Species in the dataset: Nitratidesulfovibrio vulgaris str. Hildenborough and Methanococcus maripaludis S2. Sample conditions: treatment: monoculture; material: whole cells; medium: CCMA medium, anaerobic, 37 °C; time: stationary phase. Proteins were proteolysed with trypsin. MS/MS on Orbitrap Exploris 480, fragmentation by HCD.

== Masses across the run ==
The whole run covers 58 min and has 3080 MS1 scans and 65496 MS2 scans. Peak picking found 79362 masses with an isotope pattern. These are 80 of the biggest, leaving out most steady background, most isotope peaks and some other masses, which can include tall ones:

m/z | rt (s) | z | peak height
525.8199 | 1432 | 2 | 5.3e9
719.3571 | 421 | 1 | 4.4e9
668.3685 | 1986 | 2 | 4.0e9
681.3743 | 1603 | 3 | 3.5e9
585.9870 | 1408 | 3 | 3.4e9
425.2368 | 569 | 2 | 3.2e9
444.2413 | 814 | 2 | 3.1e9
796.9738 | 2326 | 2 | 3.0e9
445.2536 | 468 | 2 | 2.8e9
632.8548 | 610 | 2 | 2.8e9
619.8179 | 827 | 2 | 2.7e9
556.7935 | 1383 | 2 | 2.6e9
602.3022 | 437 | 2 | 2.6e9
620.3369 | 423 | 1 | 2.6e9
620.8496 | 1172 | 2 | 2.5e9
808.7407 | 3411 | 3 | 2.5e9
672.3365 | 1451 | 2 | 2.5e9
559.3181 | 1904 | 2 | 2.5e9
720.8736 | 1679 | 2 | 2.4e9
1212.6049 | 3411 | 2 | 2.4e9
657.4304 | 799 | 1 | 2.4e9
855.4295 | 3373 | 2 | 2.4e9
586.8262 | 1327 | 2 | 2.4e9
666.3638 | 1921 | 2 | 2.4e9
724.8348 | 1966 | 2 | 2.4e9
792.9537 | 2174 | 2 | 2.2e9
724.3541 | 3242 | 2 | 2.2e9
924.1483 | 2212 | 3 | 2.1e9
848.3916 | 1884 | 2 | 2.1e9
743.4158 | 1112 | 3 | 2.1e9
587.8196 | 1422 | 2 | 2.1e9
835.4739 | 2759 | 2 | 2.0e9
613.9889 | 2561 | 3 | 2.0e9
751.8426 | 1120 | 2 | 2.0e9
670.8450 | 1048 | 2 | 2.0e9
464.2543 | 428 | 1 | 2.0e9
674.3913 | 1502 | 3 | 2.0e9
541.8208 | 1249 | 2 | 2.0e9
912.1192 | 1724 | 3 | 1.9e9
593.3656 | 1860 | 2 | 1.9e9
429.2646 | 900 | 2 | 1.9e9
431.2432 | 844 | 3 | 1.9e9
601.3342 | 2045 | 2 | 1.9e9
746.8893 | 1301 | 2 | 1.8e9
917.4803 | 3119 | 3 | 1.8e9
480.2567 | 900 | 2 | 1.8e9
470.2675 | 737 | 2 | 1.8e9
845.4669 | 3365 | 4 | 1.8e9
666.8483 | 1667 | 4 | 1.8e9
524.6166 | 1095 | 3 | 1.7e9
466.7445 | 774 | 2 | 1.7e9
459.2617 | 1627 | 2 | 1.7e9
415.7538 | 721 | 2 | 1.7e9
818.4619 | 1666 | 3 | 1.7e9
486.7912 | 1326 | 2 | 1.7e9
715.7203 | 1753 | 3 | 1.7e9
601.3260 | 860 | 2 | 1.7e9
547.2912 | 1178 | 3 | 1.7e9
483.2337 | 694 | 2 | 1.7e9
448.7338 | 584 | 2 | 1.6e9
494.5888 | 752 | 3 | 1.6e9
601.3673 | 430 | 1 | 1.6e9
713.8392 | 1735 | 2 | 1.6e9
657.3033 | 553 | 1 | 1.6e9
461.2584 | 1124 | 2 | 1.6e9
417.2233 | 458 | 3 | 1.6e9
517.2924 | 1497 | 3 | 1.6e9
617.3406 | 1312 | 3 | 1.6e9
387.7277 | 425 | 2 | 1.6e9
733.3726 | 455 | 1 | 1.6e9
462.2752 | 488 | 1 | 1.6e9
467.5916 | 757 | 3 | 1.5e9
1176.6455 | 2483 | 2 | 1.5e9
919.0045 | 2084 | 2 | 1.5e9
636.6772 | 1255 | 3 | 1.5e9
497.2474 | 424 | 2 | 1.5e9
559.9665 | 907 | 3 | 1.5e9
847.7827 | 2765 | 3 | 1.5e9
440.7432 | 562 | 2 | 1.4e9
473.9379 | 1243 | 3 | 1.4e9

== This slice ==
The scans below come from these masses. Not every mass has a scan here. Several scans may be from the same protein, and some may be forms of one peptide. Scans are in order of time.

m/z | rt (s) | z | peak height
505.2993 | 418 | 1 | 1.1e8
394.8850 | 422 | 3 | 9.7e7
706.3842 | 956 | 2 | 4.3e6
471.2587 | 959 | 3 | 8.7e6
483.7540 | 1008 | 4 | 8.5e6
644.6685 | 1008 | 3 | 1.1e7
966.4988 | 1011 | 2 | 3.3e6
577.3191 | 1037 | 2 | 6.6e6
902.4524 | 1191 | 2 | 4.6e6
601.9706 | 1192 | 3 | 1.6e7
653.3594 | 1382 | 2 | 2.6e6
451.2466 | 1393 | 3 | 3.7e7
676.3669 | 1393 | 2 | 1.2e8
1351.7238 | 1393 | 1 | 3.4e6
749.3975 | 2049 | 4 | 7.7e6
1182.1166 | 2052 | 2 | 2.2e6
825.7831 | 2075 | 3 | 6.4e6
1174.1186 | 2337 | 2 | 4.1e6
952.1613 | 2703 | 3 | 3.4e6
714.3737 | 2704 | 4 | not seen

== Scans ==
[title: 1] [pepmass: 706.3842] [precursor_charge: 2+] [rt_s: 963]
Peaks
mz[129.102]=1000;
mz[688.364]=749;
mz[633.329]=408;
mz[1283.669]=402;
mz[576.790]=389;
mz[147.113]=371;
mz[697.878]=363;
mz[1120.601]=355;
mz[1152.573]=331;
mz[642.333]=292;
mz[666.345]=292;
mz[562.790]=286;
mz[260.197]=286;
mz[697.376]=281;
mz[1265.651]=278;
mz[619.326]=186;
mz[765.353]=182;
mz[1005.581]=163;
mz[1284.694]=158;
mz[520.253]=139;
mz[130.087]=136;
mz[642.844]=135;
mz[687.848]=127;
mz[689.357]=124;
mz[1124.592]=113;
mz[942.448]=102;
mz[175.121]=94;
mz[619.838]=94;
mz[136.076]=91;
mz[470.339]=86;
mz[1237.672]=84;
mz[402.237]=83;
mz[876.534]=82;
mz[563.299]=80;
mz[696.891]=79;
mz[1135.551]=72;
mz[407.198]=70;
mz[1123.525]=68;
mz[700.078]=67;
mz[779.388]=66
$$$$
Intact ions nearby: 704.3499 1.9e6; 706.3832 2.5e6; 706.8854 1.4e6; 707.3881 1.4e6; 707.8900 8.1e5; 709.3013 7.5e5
First choice: KYDESRYPILK - 0.99
Source protein: Replication protein A (rpa, Q6LYF9)
What each peak is: y1 at 147.113 | y2 at 260.197 | y4 at 470.339 | y7 at 876.534 | y8 at 1005.581 | y9 at 1120.601 | y10 at 1283.669 | y10^2 at 642.333 | b3 at 407.198 | b7 at 942.448 | b8^2 at 520.253 | b9 at 1152.573 | b9^2 at 576.790 | b10 at 1265.651 | b10^2 at 633.329 | y1-H2O at 129.102 | y1-NH3 at 130.087 | b9-NH3 at 1135.551 | p-H2O^2 at 697.376 | p-NH3^2 at 697.878 | imm Y at 136.076

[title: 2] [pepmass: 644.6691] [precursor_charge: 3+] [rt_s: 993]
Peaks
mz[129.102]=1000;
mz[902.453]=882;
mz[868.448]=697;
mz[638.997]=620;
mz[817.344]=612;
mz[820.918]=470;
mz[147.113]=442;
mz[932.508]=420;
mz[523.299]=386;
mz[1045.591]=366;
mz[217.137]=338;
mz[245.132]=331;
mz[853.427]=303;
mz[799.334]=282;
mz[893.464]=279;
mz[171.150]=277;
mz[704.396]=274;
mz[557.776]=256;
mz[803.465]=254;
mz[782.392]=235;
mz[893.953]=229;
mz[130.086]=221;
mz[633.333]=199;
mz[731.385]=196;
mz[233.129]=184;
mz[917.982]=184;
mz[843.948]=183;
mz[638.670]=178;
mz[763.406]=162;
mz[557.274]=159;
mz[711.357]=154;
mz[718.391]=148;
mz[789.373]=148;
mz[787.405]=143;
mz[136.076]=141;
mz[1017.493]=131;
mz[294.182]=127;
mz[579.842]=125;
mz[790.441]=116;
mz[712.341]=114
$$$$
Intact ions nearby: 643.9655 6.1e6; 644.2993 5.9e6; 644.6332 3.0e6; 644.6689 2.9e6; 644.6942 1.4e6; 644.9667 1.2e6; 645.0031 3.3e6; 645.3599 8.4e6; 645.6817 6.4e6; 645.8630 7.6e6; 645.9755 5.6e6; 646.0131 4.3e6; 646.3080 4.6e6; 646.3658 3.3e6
Relative to scan 1, the neutral mass is about 520.23 Da heavier. Recurring here: that scan's b10^2 and y1. Moved by the same mass, divided by the ion's charge: scan 1's y10^2 to 902.453 (y14^2 here).
First choice: KYDESRYPILKDNYK - 0.90
Source protein: Replication protein A (rpa, Q6LYF9)
What each peak is: y1 at 147.113 | y12^2 at 763.406 | y13^2 at 820.918 | y14^2 at 902.453 | b10^2 at 633.333 | y1-H2O at 129.102 | y1-NH3 at 130.086 | p-H2O^3 at 638.670 | p-NH3^3 at 638.997 | imm Y at 136.076
Probably mixed in: MLIEVAKTQEK [z=2] - b2 at 245.132 | y6 at 704.396 | y7 at 803.465 | y8 at 932.508 | y9 at 1045.591

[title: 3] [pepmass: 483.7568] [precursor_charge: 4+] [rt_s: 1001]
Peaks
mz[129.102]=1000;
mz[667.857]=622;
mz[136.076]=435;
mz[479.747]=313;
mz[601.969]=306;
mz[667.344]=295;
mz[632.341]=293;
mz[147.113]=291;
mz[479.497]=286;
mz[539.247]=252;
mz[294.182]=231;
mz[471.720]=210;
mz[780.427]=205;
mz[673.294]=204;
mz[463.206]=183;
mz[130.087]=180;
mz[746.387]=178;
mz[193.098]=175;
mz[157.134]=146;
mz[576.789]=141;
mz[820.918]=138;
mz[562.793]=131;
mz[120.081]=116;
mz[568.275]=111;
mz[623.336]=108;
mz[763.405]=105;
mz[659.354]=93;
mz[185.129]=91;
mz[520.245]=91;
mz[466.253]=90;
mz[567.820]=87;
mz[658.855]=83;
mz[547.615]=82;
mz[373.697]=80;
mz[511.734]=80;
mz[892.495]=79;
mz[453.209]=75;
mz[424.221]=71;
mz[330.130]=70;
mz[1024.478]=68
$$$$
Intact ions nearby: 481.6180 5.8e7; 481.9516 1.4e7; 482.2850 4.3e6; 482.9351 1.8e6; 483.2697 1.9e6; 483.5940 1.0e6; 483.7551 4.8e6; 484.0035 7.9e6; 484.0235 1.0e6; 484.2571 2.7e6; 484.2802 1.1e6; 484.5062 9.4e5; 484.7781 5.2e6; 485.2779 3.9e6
The same neutral mass as scan 2, in a different charge state and at about the same time. Recurring here: scan 2's y1, y12^2 and y13^2.
First choice: KYDESRYPILKDNYK - 0.99
Source protein: Replication protein A (rpa, Q6LYF9)
What each peak is: y1 at 147.113 | y3 at 424.221 | y4 at 539.247 | y5 at 667.344 | y6 at 780.427 | y11^3 at 466.253 | y12^2 at 763.405 | y13^2 at 820.918 | y13^3 at 547.615 | y14^3 at 601.969 | b7^2 at 471.720 | b8^2 at 520.245 | b9^2 at 576.789 | y1-H2O at 129.102 | y1-NH3 at 130.087 | b7-NH3^2 at 463.206 | b8-NH3^2 at 511.734 | b9-NH3^2 at 568.275 | p-NH3^4 at 479.497 | imm Y at 136.076 | p-NH3^4+i at 479.747

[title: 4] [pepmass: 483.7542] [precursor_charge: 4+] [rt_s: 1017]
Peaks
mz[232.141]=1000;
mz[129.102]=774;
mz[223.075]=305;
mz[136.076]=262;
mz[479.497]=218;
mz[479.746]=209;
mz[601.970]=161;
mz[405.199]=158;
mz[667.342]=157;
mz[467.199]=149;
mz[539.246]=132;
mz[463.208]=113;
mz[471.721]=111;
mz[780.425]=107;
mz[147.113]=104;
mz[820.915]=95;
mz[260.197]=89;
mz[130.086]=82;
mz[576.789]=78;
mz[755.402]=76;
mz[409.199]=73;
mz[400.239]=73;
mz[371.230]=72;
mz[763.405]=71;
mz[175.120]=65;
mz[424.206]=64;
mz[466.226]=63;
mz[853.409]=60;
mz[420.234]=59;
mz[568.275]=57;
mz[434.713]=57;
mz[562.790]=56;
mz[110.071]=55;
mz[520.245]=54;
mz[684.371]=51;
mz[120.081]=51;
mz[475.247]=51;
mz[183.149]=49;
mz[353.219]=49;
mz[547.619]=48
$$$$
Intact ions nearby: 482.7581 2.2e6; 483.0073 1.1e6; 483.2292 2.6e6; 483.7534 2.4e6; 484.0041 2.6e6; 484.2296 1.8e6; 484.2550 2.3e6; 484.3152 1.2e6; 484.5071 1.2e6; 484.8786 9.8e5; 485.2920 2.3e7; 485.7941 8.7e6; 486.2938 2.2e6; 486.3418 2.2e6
Same neutral mass as scan 2, in a different charge state and at about the same time. Recurring here: scan 2's y1, y12^2 and y13^2.
First choice: KYDESRYPILKDNYK - 0.99
Source protein: Replication protein A (rpa, Q6LYF9)
What each peak is: y1 at 147.113 | y4 at 539.246 | y5 at 667.342 | y6 at 780.425 | y12^2 at 763.405 | y13^2 at 820.915 | y13^3 at 547.619 | y14^3 at 601.970 | b7^2 at 471.721 | b8^2 at 520.245 | b9^2 at 576.789 | y1-H2O at 129.102 | y1-NH3 at 130.086 | b7-NH3^2 at 463.208 | b9-NH3^2 at 568.275 | p-NH3^4 at 479.497 | imm Y at 136.076 | p-NH3^4+i at 479.746

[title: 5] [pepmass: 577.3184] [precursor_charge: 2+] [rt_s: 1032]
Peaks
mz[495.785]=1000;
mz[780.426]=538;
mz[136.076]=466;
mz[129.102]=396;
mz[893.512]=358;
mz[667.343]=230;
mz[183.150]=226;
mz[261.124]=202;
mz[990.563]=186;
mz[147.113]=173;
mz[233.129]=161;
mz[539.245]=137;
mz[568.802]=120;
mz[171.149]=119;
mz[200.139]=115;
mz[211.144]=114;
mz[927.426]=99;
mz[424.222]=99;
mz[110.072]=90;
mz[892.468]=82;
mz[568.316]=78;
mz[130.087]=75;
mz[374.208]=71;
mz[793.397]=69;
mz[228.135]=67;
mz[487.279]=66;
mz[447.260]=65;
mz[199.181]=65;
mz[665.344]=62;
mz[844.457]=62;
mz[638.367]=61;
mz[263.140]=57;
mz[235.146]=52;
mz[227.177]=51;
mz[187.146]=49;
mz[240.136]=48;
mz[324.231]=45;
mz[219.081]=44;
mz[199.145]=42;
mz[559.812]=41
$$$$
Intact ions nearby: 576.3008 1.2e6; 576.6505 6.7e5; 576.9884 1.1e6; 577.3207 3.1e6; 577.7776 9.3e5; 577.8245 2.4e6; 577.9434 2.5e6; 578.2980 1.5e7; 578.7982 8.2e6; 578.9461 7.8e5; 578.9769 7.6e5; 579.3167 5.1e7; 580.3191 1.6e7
Against scan 4, this peptide measures about 778.37 Da lighter. Shared peaks include that scan's y1, y4, y5 and y6.
First choice: YPILKDNYK - 0.99
Source protein: Replication protein A (rpa, Q6LYF9)
What each peak is: y1 at 147.113 | y3 at 424.222 | y4 at 539.245 | y5 at 667.343 | y6 at 780.426 | y7 at 893.512 | y7^2 at 447.260 | y8 at 990.563 | y8^2 at 495.785 | b2 at 261.124 | b3 at 374.208 | b7 at 844.457 | y1-H2O at 129.102 | y1-NH3 at 130.087 | a2 at 233.129 | p-H2O^2 at 568.316 | p-NH3^2 at 568.802 | internal-PI-CO at 183.150 | internal-IL-CO at 199.181 | internal-PI at 211.144 | internal-IL at 227.177 | internal-PIL at 324.231 | imm Y at 136.076

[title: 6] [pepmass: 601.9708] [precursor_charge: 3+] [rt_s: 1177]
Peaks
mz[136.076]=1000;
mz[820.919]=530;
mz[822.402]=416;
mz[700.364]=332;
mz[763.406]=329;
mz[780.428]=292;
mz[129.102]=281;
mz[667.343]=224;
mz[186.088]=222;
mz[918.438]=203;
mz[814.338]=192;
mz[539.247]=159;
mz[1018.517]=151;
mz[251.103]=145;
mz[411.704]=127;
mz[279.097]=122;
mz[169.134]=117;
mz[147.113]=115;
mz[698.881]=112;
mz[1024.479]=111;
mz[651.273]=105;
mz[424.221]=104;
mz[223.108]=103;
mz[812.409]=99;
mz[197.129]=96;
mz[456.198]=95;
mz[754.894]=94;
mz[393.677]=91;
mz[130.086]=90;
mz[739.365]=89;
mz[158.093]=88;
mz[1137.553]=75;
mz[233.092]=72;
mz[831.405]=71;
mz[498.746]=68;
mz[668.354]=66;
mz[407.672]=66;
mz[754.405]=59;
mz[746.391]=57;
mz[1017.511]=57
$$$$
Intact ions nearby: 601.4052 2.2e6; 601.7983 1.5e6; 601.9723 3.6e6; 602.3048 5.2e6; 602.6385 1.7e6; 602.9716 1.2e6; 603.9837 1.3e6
Compared with scan 2, this peptide measures about 128.09 Da lighter. Recurring here: that scan's y1, y12^2 and y13^2.
First choice: YDESRYPILKDNYK - 0.99
Source protein: Replication protein A (rpa, Q6LYF9)
What each peak is: y1 at 147.113 | y3 at 424.221 | y4 at 539.247 | y5 at 667.343 | y6 at 780.428 | y11^2 at 698.881 | y12^2 at 763.406 | y13^2 at 820.919 | b2 at 279.097 | b5 at 651.273 | b6 at 814.338 | b6^2 at 407.672 | b7^2 at 456.198 | b8 at 1024.479 | b9 at 1137.553 | y1-H2O at 129.102 | y1-NH3 at 130.086 | y12-H2O^2 at 754.405 | y12-NH3^2 at 754.894 | y13-NH3^2 at 812.409 | a2 at 251.103 | imm Y at 136.076
Probably mixed in: ANVSMPEVAER [z=2] - b2 at 186.088 | y6 at 700.364 | y7 at 831.405 | y8 at 918.438 | y9 at 1017.511

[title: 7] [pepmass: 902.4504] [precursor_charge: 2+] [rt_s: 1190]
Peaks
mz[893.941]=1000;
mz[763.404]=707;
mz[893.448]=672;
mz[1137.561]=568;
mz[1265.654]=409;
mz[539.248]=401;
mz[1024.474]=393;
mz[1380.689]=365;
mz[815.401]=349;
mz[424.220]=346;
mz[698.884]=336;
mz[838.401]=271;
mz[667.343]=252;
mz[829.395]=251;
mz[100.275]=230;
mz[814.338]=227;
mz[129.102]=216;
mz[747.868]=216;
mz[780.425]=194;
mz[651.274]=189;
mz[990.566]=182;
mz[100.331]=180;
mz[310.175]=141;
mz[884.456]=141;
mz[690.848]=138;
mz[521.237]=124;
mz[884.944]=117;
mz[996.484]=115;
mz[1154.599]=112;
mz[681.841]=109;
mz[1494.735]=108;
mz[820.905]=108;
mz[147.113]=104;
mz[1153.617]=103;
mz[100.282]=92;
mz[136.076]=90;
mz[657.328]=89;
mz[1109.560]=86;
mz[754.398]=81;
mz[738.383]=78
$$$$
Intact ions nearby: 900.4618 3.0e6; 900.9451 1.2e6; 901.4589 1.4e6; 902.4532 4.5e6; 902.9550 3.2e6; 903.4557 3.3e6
The same neutral mass as scan 6, at another charge and at about the same time. The peaks in common include that scan's b9, y1, y3, y4, y5, y6, y11^2 and y12^2.
First choice: YDESRYPILKDNYK - 0.99
Source protein: Replication protein A (rpa, Q6LYF9)
What each peak is: y1 at 147.113 | y2 at 310.175 | y3 at 424.220 | y4 at 539.248 | y5 at 667.343 | y6 at 780.425 | y8 at 990.566 | y9 at 1153.617 | y11^2 at 698.884 | y12^2 at 763.404 | b5 at 651.274 | b6 at 814.338 | b8 at 1024.474 | b9 at 1137.561 | b10 at 1265.654 | b11 at 1380.689 | b11^2 at 690.848 | b12 at 1494.735 | b12^2 at 747.868 | b13^2 at 829.395 | y1-H2O at 129.102 | y4-H2O at 521.237 | y12-H2O^2 at 754.398 | b11-H2O^2 at 681.841 | a8 at 996.484 | a9 at 1109.560 | p-H2O^2 at 893.448 | p-NH3^2 at 893.941 | imm Y at 136.076

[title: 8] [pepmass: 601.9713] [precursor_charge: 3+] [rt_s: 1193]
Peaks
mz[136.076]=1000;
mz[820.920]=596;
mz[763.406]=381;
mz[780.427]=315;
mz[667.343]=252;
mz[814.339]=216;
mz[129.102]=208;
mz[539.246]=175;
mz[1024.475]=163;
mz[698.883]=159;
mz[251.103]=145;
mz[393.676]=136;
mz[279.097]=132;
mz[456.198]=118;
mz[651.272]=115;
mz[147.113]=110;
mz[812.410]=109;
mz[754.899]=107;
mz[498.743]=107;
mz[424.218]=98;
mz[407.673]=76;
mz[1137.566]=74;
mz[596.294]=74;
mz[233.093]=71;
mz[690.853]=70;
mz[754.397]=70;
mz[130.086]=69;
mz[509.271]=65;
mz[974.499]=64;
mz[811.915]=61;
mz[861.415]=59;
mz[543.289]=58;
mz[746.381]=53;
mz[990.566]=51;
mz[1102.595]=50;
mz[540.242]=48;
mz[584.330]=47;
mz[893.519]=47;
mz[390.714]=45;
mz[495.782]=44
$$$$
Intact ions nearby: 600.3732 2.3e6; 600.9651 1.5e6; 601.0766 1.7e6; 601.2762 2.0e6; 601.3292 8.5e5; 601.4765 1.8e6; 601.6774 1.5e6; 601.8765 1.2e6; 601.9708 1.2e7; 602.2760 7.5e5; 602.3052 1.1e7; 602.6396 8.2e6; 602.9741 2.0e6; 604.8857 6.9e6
Same precursor as scan 6 and at about the same time. Shared peaks include that scan's y1, y3, y4, y5, y6, y11^2, y12^2 and y13^2.
First choice: YDESRYPILKDNYK - 0.99
Source protein: Replication protein A (rpa, Q6LYF9)
What each peak is: y1 at 147.113 | y3 at 424.218 | y4 at 539.246 | y5 at 667.343 | y6 at 780.427 | y6^2 at 390.714 | y7 at 893.519 | y8 at 990.566 | y8^2 at 495.782 | y11^2 at 698.883 | y12^2 at 763.406 | y12^3 at 509.271 | y13^2 at 820.920 | b2 at 279.097 | b5 at 651.272 | b6 at 814.339 | b6^2 at 407.673 | b7^2 at 456.198 | b8 at 1024.475 | b9 at 1137.566 | b11^2 at 690.853 | y1-H2O at 129.102 | y1-NH3 at 130.086 | y12-H2O^2 at 754.397 | y12-NH3^2 at 754.899 | y13-H2O^2 at 811.915 | y13-NH3^2 at 812.410 | a2 at 251.103 | p-NH3^3 at 596.294 | imm Y at 136.076

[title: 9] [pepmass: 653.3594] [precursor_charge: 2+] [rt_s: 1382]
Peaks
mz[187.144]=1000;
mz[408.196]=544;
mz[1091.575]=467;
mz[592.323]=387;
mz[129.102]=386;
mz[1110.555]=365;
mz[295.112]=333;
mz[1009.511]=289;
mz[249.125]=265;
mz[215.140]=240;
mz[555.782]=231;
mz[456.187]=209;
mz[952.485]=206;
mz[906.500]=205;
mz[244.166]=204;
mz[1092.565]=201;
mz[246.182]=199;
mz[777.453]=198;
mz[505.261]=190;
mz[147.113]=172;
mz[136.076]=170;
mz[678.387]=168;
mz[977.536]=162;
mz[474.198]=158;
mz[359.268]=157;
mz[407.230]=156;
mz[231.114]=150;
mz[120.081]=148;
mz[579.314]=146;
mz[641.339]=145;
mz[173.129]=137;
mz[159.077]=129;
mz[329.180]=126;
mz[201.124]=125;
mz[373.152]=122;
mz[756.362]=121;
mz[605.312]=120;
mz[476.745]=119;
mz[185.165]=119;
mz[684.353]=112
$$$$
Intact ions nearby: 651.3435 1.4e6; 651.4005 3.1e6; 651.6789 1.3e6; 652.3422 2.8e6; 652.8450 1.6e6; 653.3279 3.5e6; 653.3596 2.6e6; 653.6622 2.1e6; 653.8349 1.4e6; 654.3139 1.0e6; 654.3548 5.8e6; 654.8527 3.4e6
First choice: TINAEVVTAYPK - 0.99
Source protein: Replication protein A (rpa, Q6LYF9)
What each peak is: y1 at 147.113 | y2 at 244.166 | y3 at 407.230 | y5 at 579.314 | y6 at 678.387 | y7 at 777.453 | y8 at 906.500 | y9 at 977.536 | y10 at 1091.575 | b2 at 215.140 | b3 at 329.180 | y1-H2O at 129.102 | a2 at 187.144 | imm Y at 136.076

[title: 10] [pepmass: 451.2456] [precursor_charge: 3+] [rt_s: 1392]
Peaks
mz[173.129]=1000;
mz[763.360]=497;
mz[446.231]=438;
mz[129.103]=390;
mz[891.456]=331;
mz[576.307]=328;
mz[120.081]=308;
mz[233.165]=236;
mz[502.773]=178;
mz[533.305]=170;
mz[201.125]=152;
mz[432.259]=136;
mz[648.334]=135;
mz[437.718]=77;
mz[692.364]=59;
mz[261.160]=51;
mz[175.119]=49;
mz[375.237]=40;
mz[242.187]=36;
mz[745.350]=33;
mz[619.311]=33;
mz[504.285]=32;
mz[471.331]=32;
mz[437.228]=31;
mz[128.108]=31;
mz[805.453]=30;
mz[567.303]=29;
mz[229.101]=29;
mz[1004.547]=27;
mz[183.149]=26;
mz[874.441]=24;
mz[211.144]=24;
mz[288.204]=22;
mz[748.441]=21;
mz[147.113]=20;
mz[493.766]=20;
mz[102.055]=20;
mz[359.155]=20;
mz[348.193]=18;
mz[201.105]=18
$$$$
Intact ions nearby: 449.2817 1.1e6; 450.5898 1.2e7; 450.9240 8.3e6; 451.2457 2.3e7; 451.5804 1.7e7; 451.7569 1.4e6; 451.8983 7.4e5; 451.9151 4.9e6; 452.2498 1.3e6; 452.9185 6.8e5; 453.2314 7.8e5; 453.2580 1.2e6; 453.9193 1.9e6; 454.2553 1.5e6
First choice: SLFLKDDTGSIR - 0.99
Source protein: Replication protein A (rpa, Q6LYF9)
What each peak is: y1 at 175.119 | y2 at 288.204 | y3 at 375.237 | y4 at 432.259 | y5 at 533.305 | y6 at 648.334 | y7 at 763.360 | y8 at 891.456 | y8^2 at 446.231 | y9 at 1004.547 | y9^2 at 502.773 | y10^2 at 576.307 | b2 at 201.125 | b3 at 348.193 | y7-H2O at 745.350 | y8-H2O^2 at 437.228 | y8-NH3^2 at 437.718 | y9-H2O^2 at 493.766 | y10-H2O^2 at 567.303 | a2 at 173.129 | internal-LF-CO at 233.165 | internal-LK at 242.187 | internal-LF at 261.160 | internal-KDD at 359.155 | internal-FLKD at 504.285 | imm F at 120.081

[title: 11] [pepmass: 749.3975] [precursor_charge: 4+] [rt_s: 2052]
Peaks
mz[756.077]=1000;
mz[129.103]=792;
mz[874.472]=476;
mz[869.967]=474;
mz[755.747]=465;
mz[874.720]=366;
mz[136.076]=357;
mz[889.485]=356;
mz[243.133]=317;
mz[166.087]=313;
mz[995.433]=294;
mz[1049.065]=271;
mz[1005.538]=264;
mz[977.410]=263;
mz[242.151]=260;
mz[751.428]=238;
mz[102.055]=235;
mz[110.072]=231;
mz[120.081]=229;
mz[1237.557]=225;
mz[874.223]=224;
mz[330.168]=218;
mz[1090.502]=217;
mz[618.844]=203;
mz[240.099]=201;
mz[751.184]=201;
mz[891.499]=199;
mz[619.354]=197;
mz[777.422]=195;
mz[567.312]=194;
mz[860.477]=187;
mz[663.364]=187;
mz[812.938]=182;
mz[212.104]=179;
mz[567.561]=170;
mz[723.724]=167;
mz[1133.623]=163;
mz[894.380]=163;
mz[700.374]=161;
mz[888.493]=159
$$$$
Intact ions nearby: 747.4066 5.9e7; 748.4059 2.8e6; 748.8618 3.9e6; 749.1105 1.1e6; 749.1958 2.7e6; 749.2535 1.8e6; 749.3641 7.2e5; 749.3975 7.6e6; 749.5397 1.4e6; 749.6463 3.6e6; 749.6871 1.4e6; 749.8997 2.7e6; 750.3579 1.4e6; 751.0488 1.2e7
First choice: ISELMPNLSGTINAEVVTAYPKKEFSR - 0.90
Source protein: Replication protein A (rpa, Q6LYF9)
What each peak is: y7 at 891.499 | y11^2 at 663.364 | y13^2 at 777.422 | y14^2 at 812.938 | y15^2 at 869.967 | y18^2 at 1005.538 | y19^2 at 1049.065 | b3 at 330.168 | y7-NH3 at 874.472 | imm E at 102.055 | imm F at 120.081 | imm Y at 136.076

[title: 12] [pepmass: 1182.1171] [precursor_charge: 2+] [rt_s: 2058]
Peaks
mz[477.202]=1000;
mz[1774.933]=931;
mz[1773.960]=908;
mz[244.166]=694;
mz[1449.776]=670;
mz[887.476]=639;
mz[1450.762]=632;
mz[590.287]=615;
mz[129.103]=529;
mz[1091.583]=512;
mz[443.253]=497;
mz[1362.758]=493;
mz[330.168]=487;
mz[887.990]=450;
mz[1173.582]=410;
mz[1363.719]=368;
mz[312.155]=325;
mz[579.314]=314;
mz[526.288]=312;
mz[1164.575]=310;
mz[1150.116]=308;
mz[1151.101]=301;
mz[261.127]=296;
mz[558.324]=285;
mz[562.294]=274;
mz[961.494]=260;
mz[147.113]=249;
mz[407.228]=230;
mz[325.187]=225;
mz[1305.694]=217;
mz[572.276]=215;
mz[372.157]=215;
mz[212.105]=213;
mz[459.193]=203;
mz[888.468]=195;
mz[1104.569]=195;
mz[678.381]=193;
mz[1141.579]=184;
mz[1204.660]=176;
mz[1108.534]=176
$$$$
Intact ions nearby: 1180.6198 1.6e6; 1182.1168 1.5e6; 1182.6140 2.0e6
Against scan 9, the neutral mass is about 1057.52 Da heavier. Shared peaks include that scan's y1, y2, y3, y5, y6 and y10.
First choice: ISELM[Oxidation]PNLSGTINAEVVTAYPK - 0.99
Source protein: Replication protein A (rpa, Q6LYF9)
What each peak is: y1 at 147.113 | y2 at 244.166 | y3 at 407.228 | y5 at 579.314 | y6 at 678.381 | y10 at 1091.583 | y11 at 1204.660 | y12 at 1305.694 | y14 at 1449.776 | y17 at 1773.960 | y17^2 at 887.476 | b3 at 330.168 | b4 at 443.253 | b5 at 590.287 | y1-H2O at 129.103 | y5-NH3 at 562.294 | y8-H2O at 888.468 | b3-H2O at 312.155 | b5-CH4SO at 526.288 | b5-H2O at 572.276 | b11-H2O at 1141.579 | p-CH4SO^2 at 1150.116 | p-NH3^2 at 1173.582 | internal-PN at 212.105 | internal-LM[Oxidation] at 261.127 | internal-PNL at 325.187 | internal-SELM[Oxidation] at 477.202

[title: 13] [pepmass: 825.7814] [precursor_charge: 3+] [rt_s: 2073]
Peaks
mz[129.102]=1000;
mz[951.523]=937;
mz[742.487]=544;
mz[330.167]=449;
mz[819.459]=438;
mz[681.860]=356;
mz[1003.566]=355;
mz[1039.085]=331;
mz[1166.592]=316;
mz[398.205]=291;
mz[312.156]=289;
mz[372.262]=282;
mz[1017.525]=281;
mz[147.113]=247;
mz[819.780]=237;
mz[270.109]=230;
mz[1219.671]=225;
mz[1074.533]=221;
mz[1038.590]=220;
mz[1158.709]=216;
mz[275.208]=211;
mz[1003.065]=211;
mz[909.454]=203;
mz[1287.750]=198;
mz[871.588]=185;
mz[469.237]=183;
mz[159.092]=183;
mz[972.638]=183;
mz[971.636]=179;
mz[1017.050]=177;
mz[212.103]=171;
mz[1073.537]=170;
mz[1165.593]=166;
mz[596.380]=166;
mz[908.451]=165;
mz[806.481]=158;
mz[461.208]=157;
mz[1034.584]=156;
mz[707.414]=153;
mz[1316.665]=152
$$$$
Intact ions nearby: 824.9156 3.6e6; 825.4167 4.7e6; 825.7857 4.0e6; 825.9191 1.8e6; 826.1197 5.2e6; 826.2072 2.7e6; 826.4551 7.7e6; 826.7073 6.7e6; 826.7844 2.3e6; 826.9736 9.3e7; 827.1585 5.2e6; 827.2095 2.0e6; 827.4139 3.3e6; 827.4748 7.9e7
First choice: ISELMPNLSGTINAEVVTAYPKK - 0.90
Source protein: Replication protein A (rpa, Q6LYF9)
What each peak is: y1 at 147.113 | y2 at 275.208 | y3 at 372.262 | y6 at 707.414 | y7 at 806.481 | y9 at 1034.584 | y11 at 1219.671 | y18^2 at 951.523 | y19^2 at 1017.050 | b3 at 330.167 | y1-H2O at 129.102 | b3-H2O at 312.156 | p-H2O^3 at 819.780 | internal-SELM at 461.208

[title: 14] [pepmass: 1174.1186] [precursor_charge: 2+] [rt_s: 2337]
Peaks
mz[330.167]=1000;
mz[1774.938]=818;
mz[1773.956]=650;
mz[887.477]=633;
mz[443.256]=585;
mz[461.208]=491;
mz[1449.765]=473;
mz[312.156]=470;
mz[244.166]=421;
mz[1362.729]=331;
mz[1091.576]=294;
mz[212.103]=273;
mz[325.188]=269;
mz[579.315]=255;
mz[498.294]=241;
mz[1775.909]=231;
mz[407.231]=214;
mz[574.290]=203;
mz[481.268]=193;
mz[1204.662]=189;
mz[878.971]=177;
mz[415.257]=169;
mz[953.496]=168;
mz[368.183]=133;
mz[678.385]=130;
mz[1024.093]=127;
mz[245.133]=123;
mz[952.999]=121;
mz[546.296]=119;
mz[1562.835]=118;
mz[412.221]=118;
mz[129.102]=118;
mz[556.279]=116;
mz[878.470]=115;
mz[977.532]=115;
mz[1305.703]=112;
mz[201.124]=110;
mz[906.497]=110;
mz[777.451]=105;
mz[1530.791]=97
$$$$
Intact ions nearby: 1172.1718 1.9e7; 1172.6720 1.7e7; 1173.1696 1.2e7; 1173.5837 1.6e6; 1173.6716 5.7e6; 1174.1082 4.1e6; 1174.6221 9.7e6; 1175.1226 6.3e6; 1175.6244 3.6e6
Against scan 12, this peptide measures about 16.00 Da lighter. Recurring here: scan 12's y5, y6, y10, y11, y12, y14, y17 and y17^2. Shifted by that mass: that scan's b5 to 574.290.
First choice: ISELMPNLSGTINAEVVTAYPK - 0.99
Source protein: Replication protein A (rpa, Q6LYF9)
What each peak is: y2 at 244.166 | y3 at 407.231 | y5 at 579.315 | y6 at 678.385 | y7 at 777.451 | y8 at 906.497 | y9 at 977.532 | y10 at 1091.576 | y11 at 1204.662 | y12 at 1305.703 | y13 at 1362.729 | y14 at 1449.765 | y15 at 1562.835 | y17 at 1773.956 | y17^2 at 887.477 | y18^2 at 952.999 | b2 at 201.124 | b3 at 330.167 | b4 at 443.256 | b5 at 574.290 | y1-H2O at 129.102 | y17-H2O^2 at 878.470 | y17-NH3^2 at 878.971 | b3-H2O at 312.156 | b5-H2O at 556.279 | a4 at 415.257 | a5 at 546.296 | internal-PN at 212.103 | internal-LM at 245.133 | internal-PNL at 325.188 | internal-PNLS at 412.221 | internal-SELM at 461.208 | y18^2+i at 953.496

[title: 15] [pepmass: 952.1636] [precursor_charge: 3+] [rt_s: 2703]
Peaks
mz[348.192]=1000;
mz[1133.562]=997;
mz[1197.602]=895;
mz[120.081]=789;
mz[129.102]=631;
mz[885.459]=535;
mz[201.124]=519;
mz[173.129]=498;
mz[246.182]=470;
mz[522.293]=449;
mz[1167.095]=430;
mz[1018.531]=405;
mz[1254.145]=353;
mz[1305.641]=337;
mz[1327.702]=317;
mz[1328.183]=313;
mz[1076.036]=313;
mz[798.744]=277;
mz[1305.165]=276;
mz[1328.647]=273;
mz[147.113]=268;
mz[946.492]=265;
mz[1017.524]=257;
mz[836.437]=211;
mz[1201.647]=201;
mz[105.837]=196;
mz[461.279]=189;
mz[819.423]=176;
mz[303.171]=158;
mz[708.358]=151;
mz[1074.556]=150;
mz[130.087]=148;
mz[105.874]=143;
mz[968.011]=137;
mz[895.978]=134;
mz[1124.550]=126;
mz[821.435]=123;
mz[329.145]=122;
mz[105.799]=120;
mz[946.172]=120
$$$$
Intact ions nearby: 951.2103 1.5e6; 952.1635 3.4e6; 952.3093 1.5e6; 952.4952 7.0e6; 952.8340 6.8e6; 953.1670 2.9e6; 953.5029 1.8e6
Against scan 10, this peptide measures about 1502.75 Da heavier. Recurring here: scan 10's b2 and b3. Shifted by that mass, divided by the ion's charge: scan 10's y8^2 to 1197.602 (y21^2 here), y9^2 to 1254.145 (y22^2 here).
First choice: SLFLKDDTGSIRGTLWNELADFEVK - 0.99
Source protein: Replication protein A (rpa, Q6LYF9)
What each peak is: y1 at 147.113 | y2 at 246.182 | y4 at 522.293 | y6 at 708.358 | y7 at 821.435 | y17^2 at 968.011 | y18^2 at 1018.531 | y19^2 at 1076.036 | y20^2 at 1133.562 | y21^2 at 1197.602 | y22^2 at 1254.145 | y22^3 at 836.437 | y23^3 at 885.459 | b2 at 201.124 | b3 at 348.192 | b4 at 461.279 | b7 at 819.423 | b16^2 at 895.978 | b18^2 at 1017.524 | b21^2 at 1167.095 | b23^2 at 1305.165 | y1-H2O at 129.102 | y1-NH3 at 130.087 | y20-H2O^2 at 1124.550 | a2 at 173.129 | p-NH3^3 at 946.492 | imm F at 120.081

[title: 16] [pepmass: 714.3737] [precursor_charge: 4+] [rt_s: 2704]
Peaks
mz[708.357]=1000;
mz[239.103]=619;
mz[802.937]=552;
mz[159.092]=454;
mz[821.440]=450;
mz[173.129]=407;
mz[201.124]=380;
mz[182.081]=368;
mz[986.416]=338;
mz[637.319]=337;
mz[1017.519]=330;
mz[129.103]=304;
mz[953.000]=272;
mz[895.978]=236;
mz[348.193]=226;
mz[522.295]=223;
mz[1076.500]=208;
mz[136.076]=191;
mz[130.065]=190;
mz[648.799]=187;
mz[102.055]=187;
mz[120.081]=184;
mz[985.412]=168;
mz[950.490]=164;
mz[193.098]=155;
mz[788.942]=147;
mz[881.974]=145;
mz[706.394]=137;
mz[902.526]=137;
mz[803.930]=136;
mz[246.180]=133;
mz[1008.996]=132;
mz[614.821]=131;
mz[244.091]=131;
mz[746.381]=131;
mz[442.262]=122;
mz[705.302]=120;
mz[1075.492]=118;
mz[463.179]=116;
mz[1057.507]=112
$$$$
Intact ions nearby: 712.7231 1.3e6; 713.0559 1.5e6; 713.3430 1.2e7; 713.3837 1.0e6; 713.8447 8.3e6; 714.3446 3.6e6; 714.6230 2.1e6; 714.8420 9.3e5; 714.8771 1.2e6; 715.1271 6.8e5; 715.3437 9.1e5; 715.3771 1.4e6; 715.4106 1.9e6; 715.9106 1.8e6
The same neutral mass as scan 15, in a different charge state and at about the same time. Shared peaks include that scan's b2, b3, b16^2, b18^2, y2, y4, y6 and y7.
First choice: SLFLKDDTGSIRGTLWNELADFEVK - 0.90
Source protein: Replication protein A (rpa, Q6LYF9)
What each peak is: y2 at 246.180 | y4 at 522.295 | y5 at 637.319 | y6 at 708.357 | y7 at 821.440 | y8 at 950.490 | b2 at 201.124 | b3 at 348.193 | b15^2 at 802.937 | b16^2 at 895.978 | b17^2 at 953.000 | b18^2 at 1017.519 | y1-H2O at 129.103 | b18-NH3^2 at 1008.996 | a2 at 173.129 | internal-NE at 244.091 | imm E at 102.055 | imm F at 120.081 | imm W at 159.092

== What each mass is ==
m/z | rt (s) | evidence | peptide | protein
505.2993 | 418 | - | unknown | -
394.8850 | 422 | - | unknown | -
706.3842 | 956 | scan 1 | KYDESRYPILK | rpa
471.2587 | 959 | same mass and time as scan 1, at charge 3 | KYDESRYPILK | rpa
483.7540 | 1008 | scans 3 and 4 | KYDESRYPILKDNYK | rpa
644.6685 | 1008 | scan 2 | KYDESRYPILKDNYK | rpa
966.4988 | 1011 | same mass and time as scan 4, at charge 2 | KYDESRYPILKDNYK | rpa
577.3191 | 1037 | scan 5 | YPILKDNYK | rpa
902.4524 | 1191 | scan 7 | YDESRYPILKDNYK | rpa
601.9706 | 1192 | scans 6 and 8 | YDESRYPILKDNYK | rpa
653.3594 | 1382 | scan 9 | TINAEVVTAYPK | rpa
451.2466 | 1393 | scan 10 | SLFLKDDTGSIR | rpa
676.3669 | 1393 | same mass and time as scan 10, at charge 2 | SLFLKDDTGSIR | rpa
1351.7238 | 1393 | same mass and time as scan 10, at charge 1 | SLFLKDDTGSIR | rpa
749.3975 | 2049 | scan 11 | ISELMPNLSGTINAEVVTAYPKKEFSR | rpa
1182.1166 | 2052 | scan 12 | ISELM[Oxidation]PNLSGTINAEVVTAYPK | rpa
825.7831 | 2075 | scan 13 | ISELMPNLSGTINAEVVTAYPKK | rpa
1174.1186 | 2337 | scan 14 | ISELMPNLSGTINAEVVTAYPK | rpa
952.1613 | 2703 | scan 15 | SLFLKDDTGSIRGTLWNELADFEVK | rpa
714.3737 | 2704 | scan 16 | SLFLKDDTGSIRGTLWNELADFEVK | rpa

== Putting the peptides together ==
- Scans 1, 2, 3, 4, 5, 6, 7, 8, 9, 10, 11, 12, 13, 14, 15 and 16: 10 peptides of Replication protein A (rpa, Q6LYF9). These scans cover residues 161-202 and 212-236 of its 642 residues.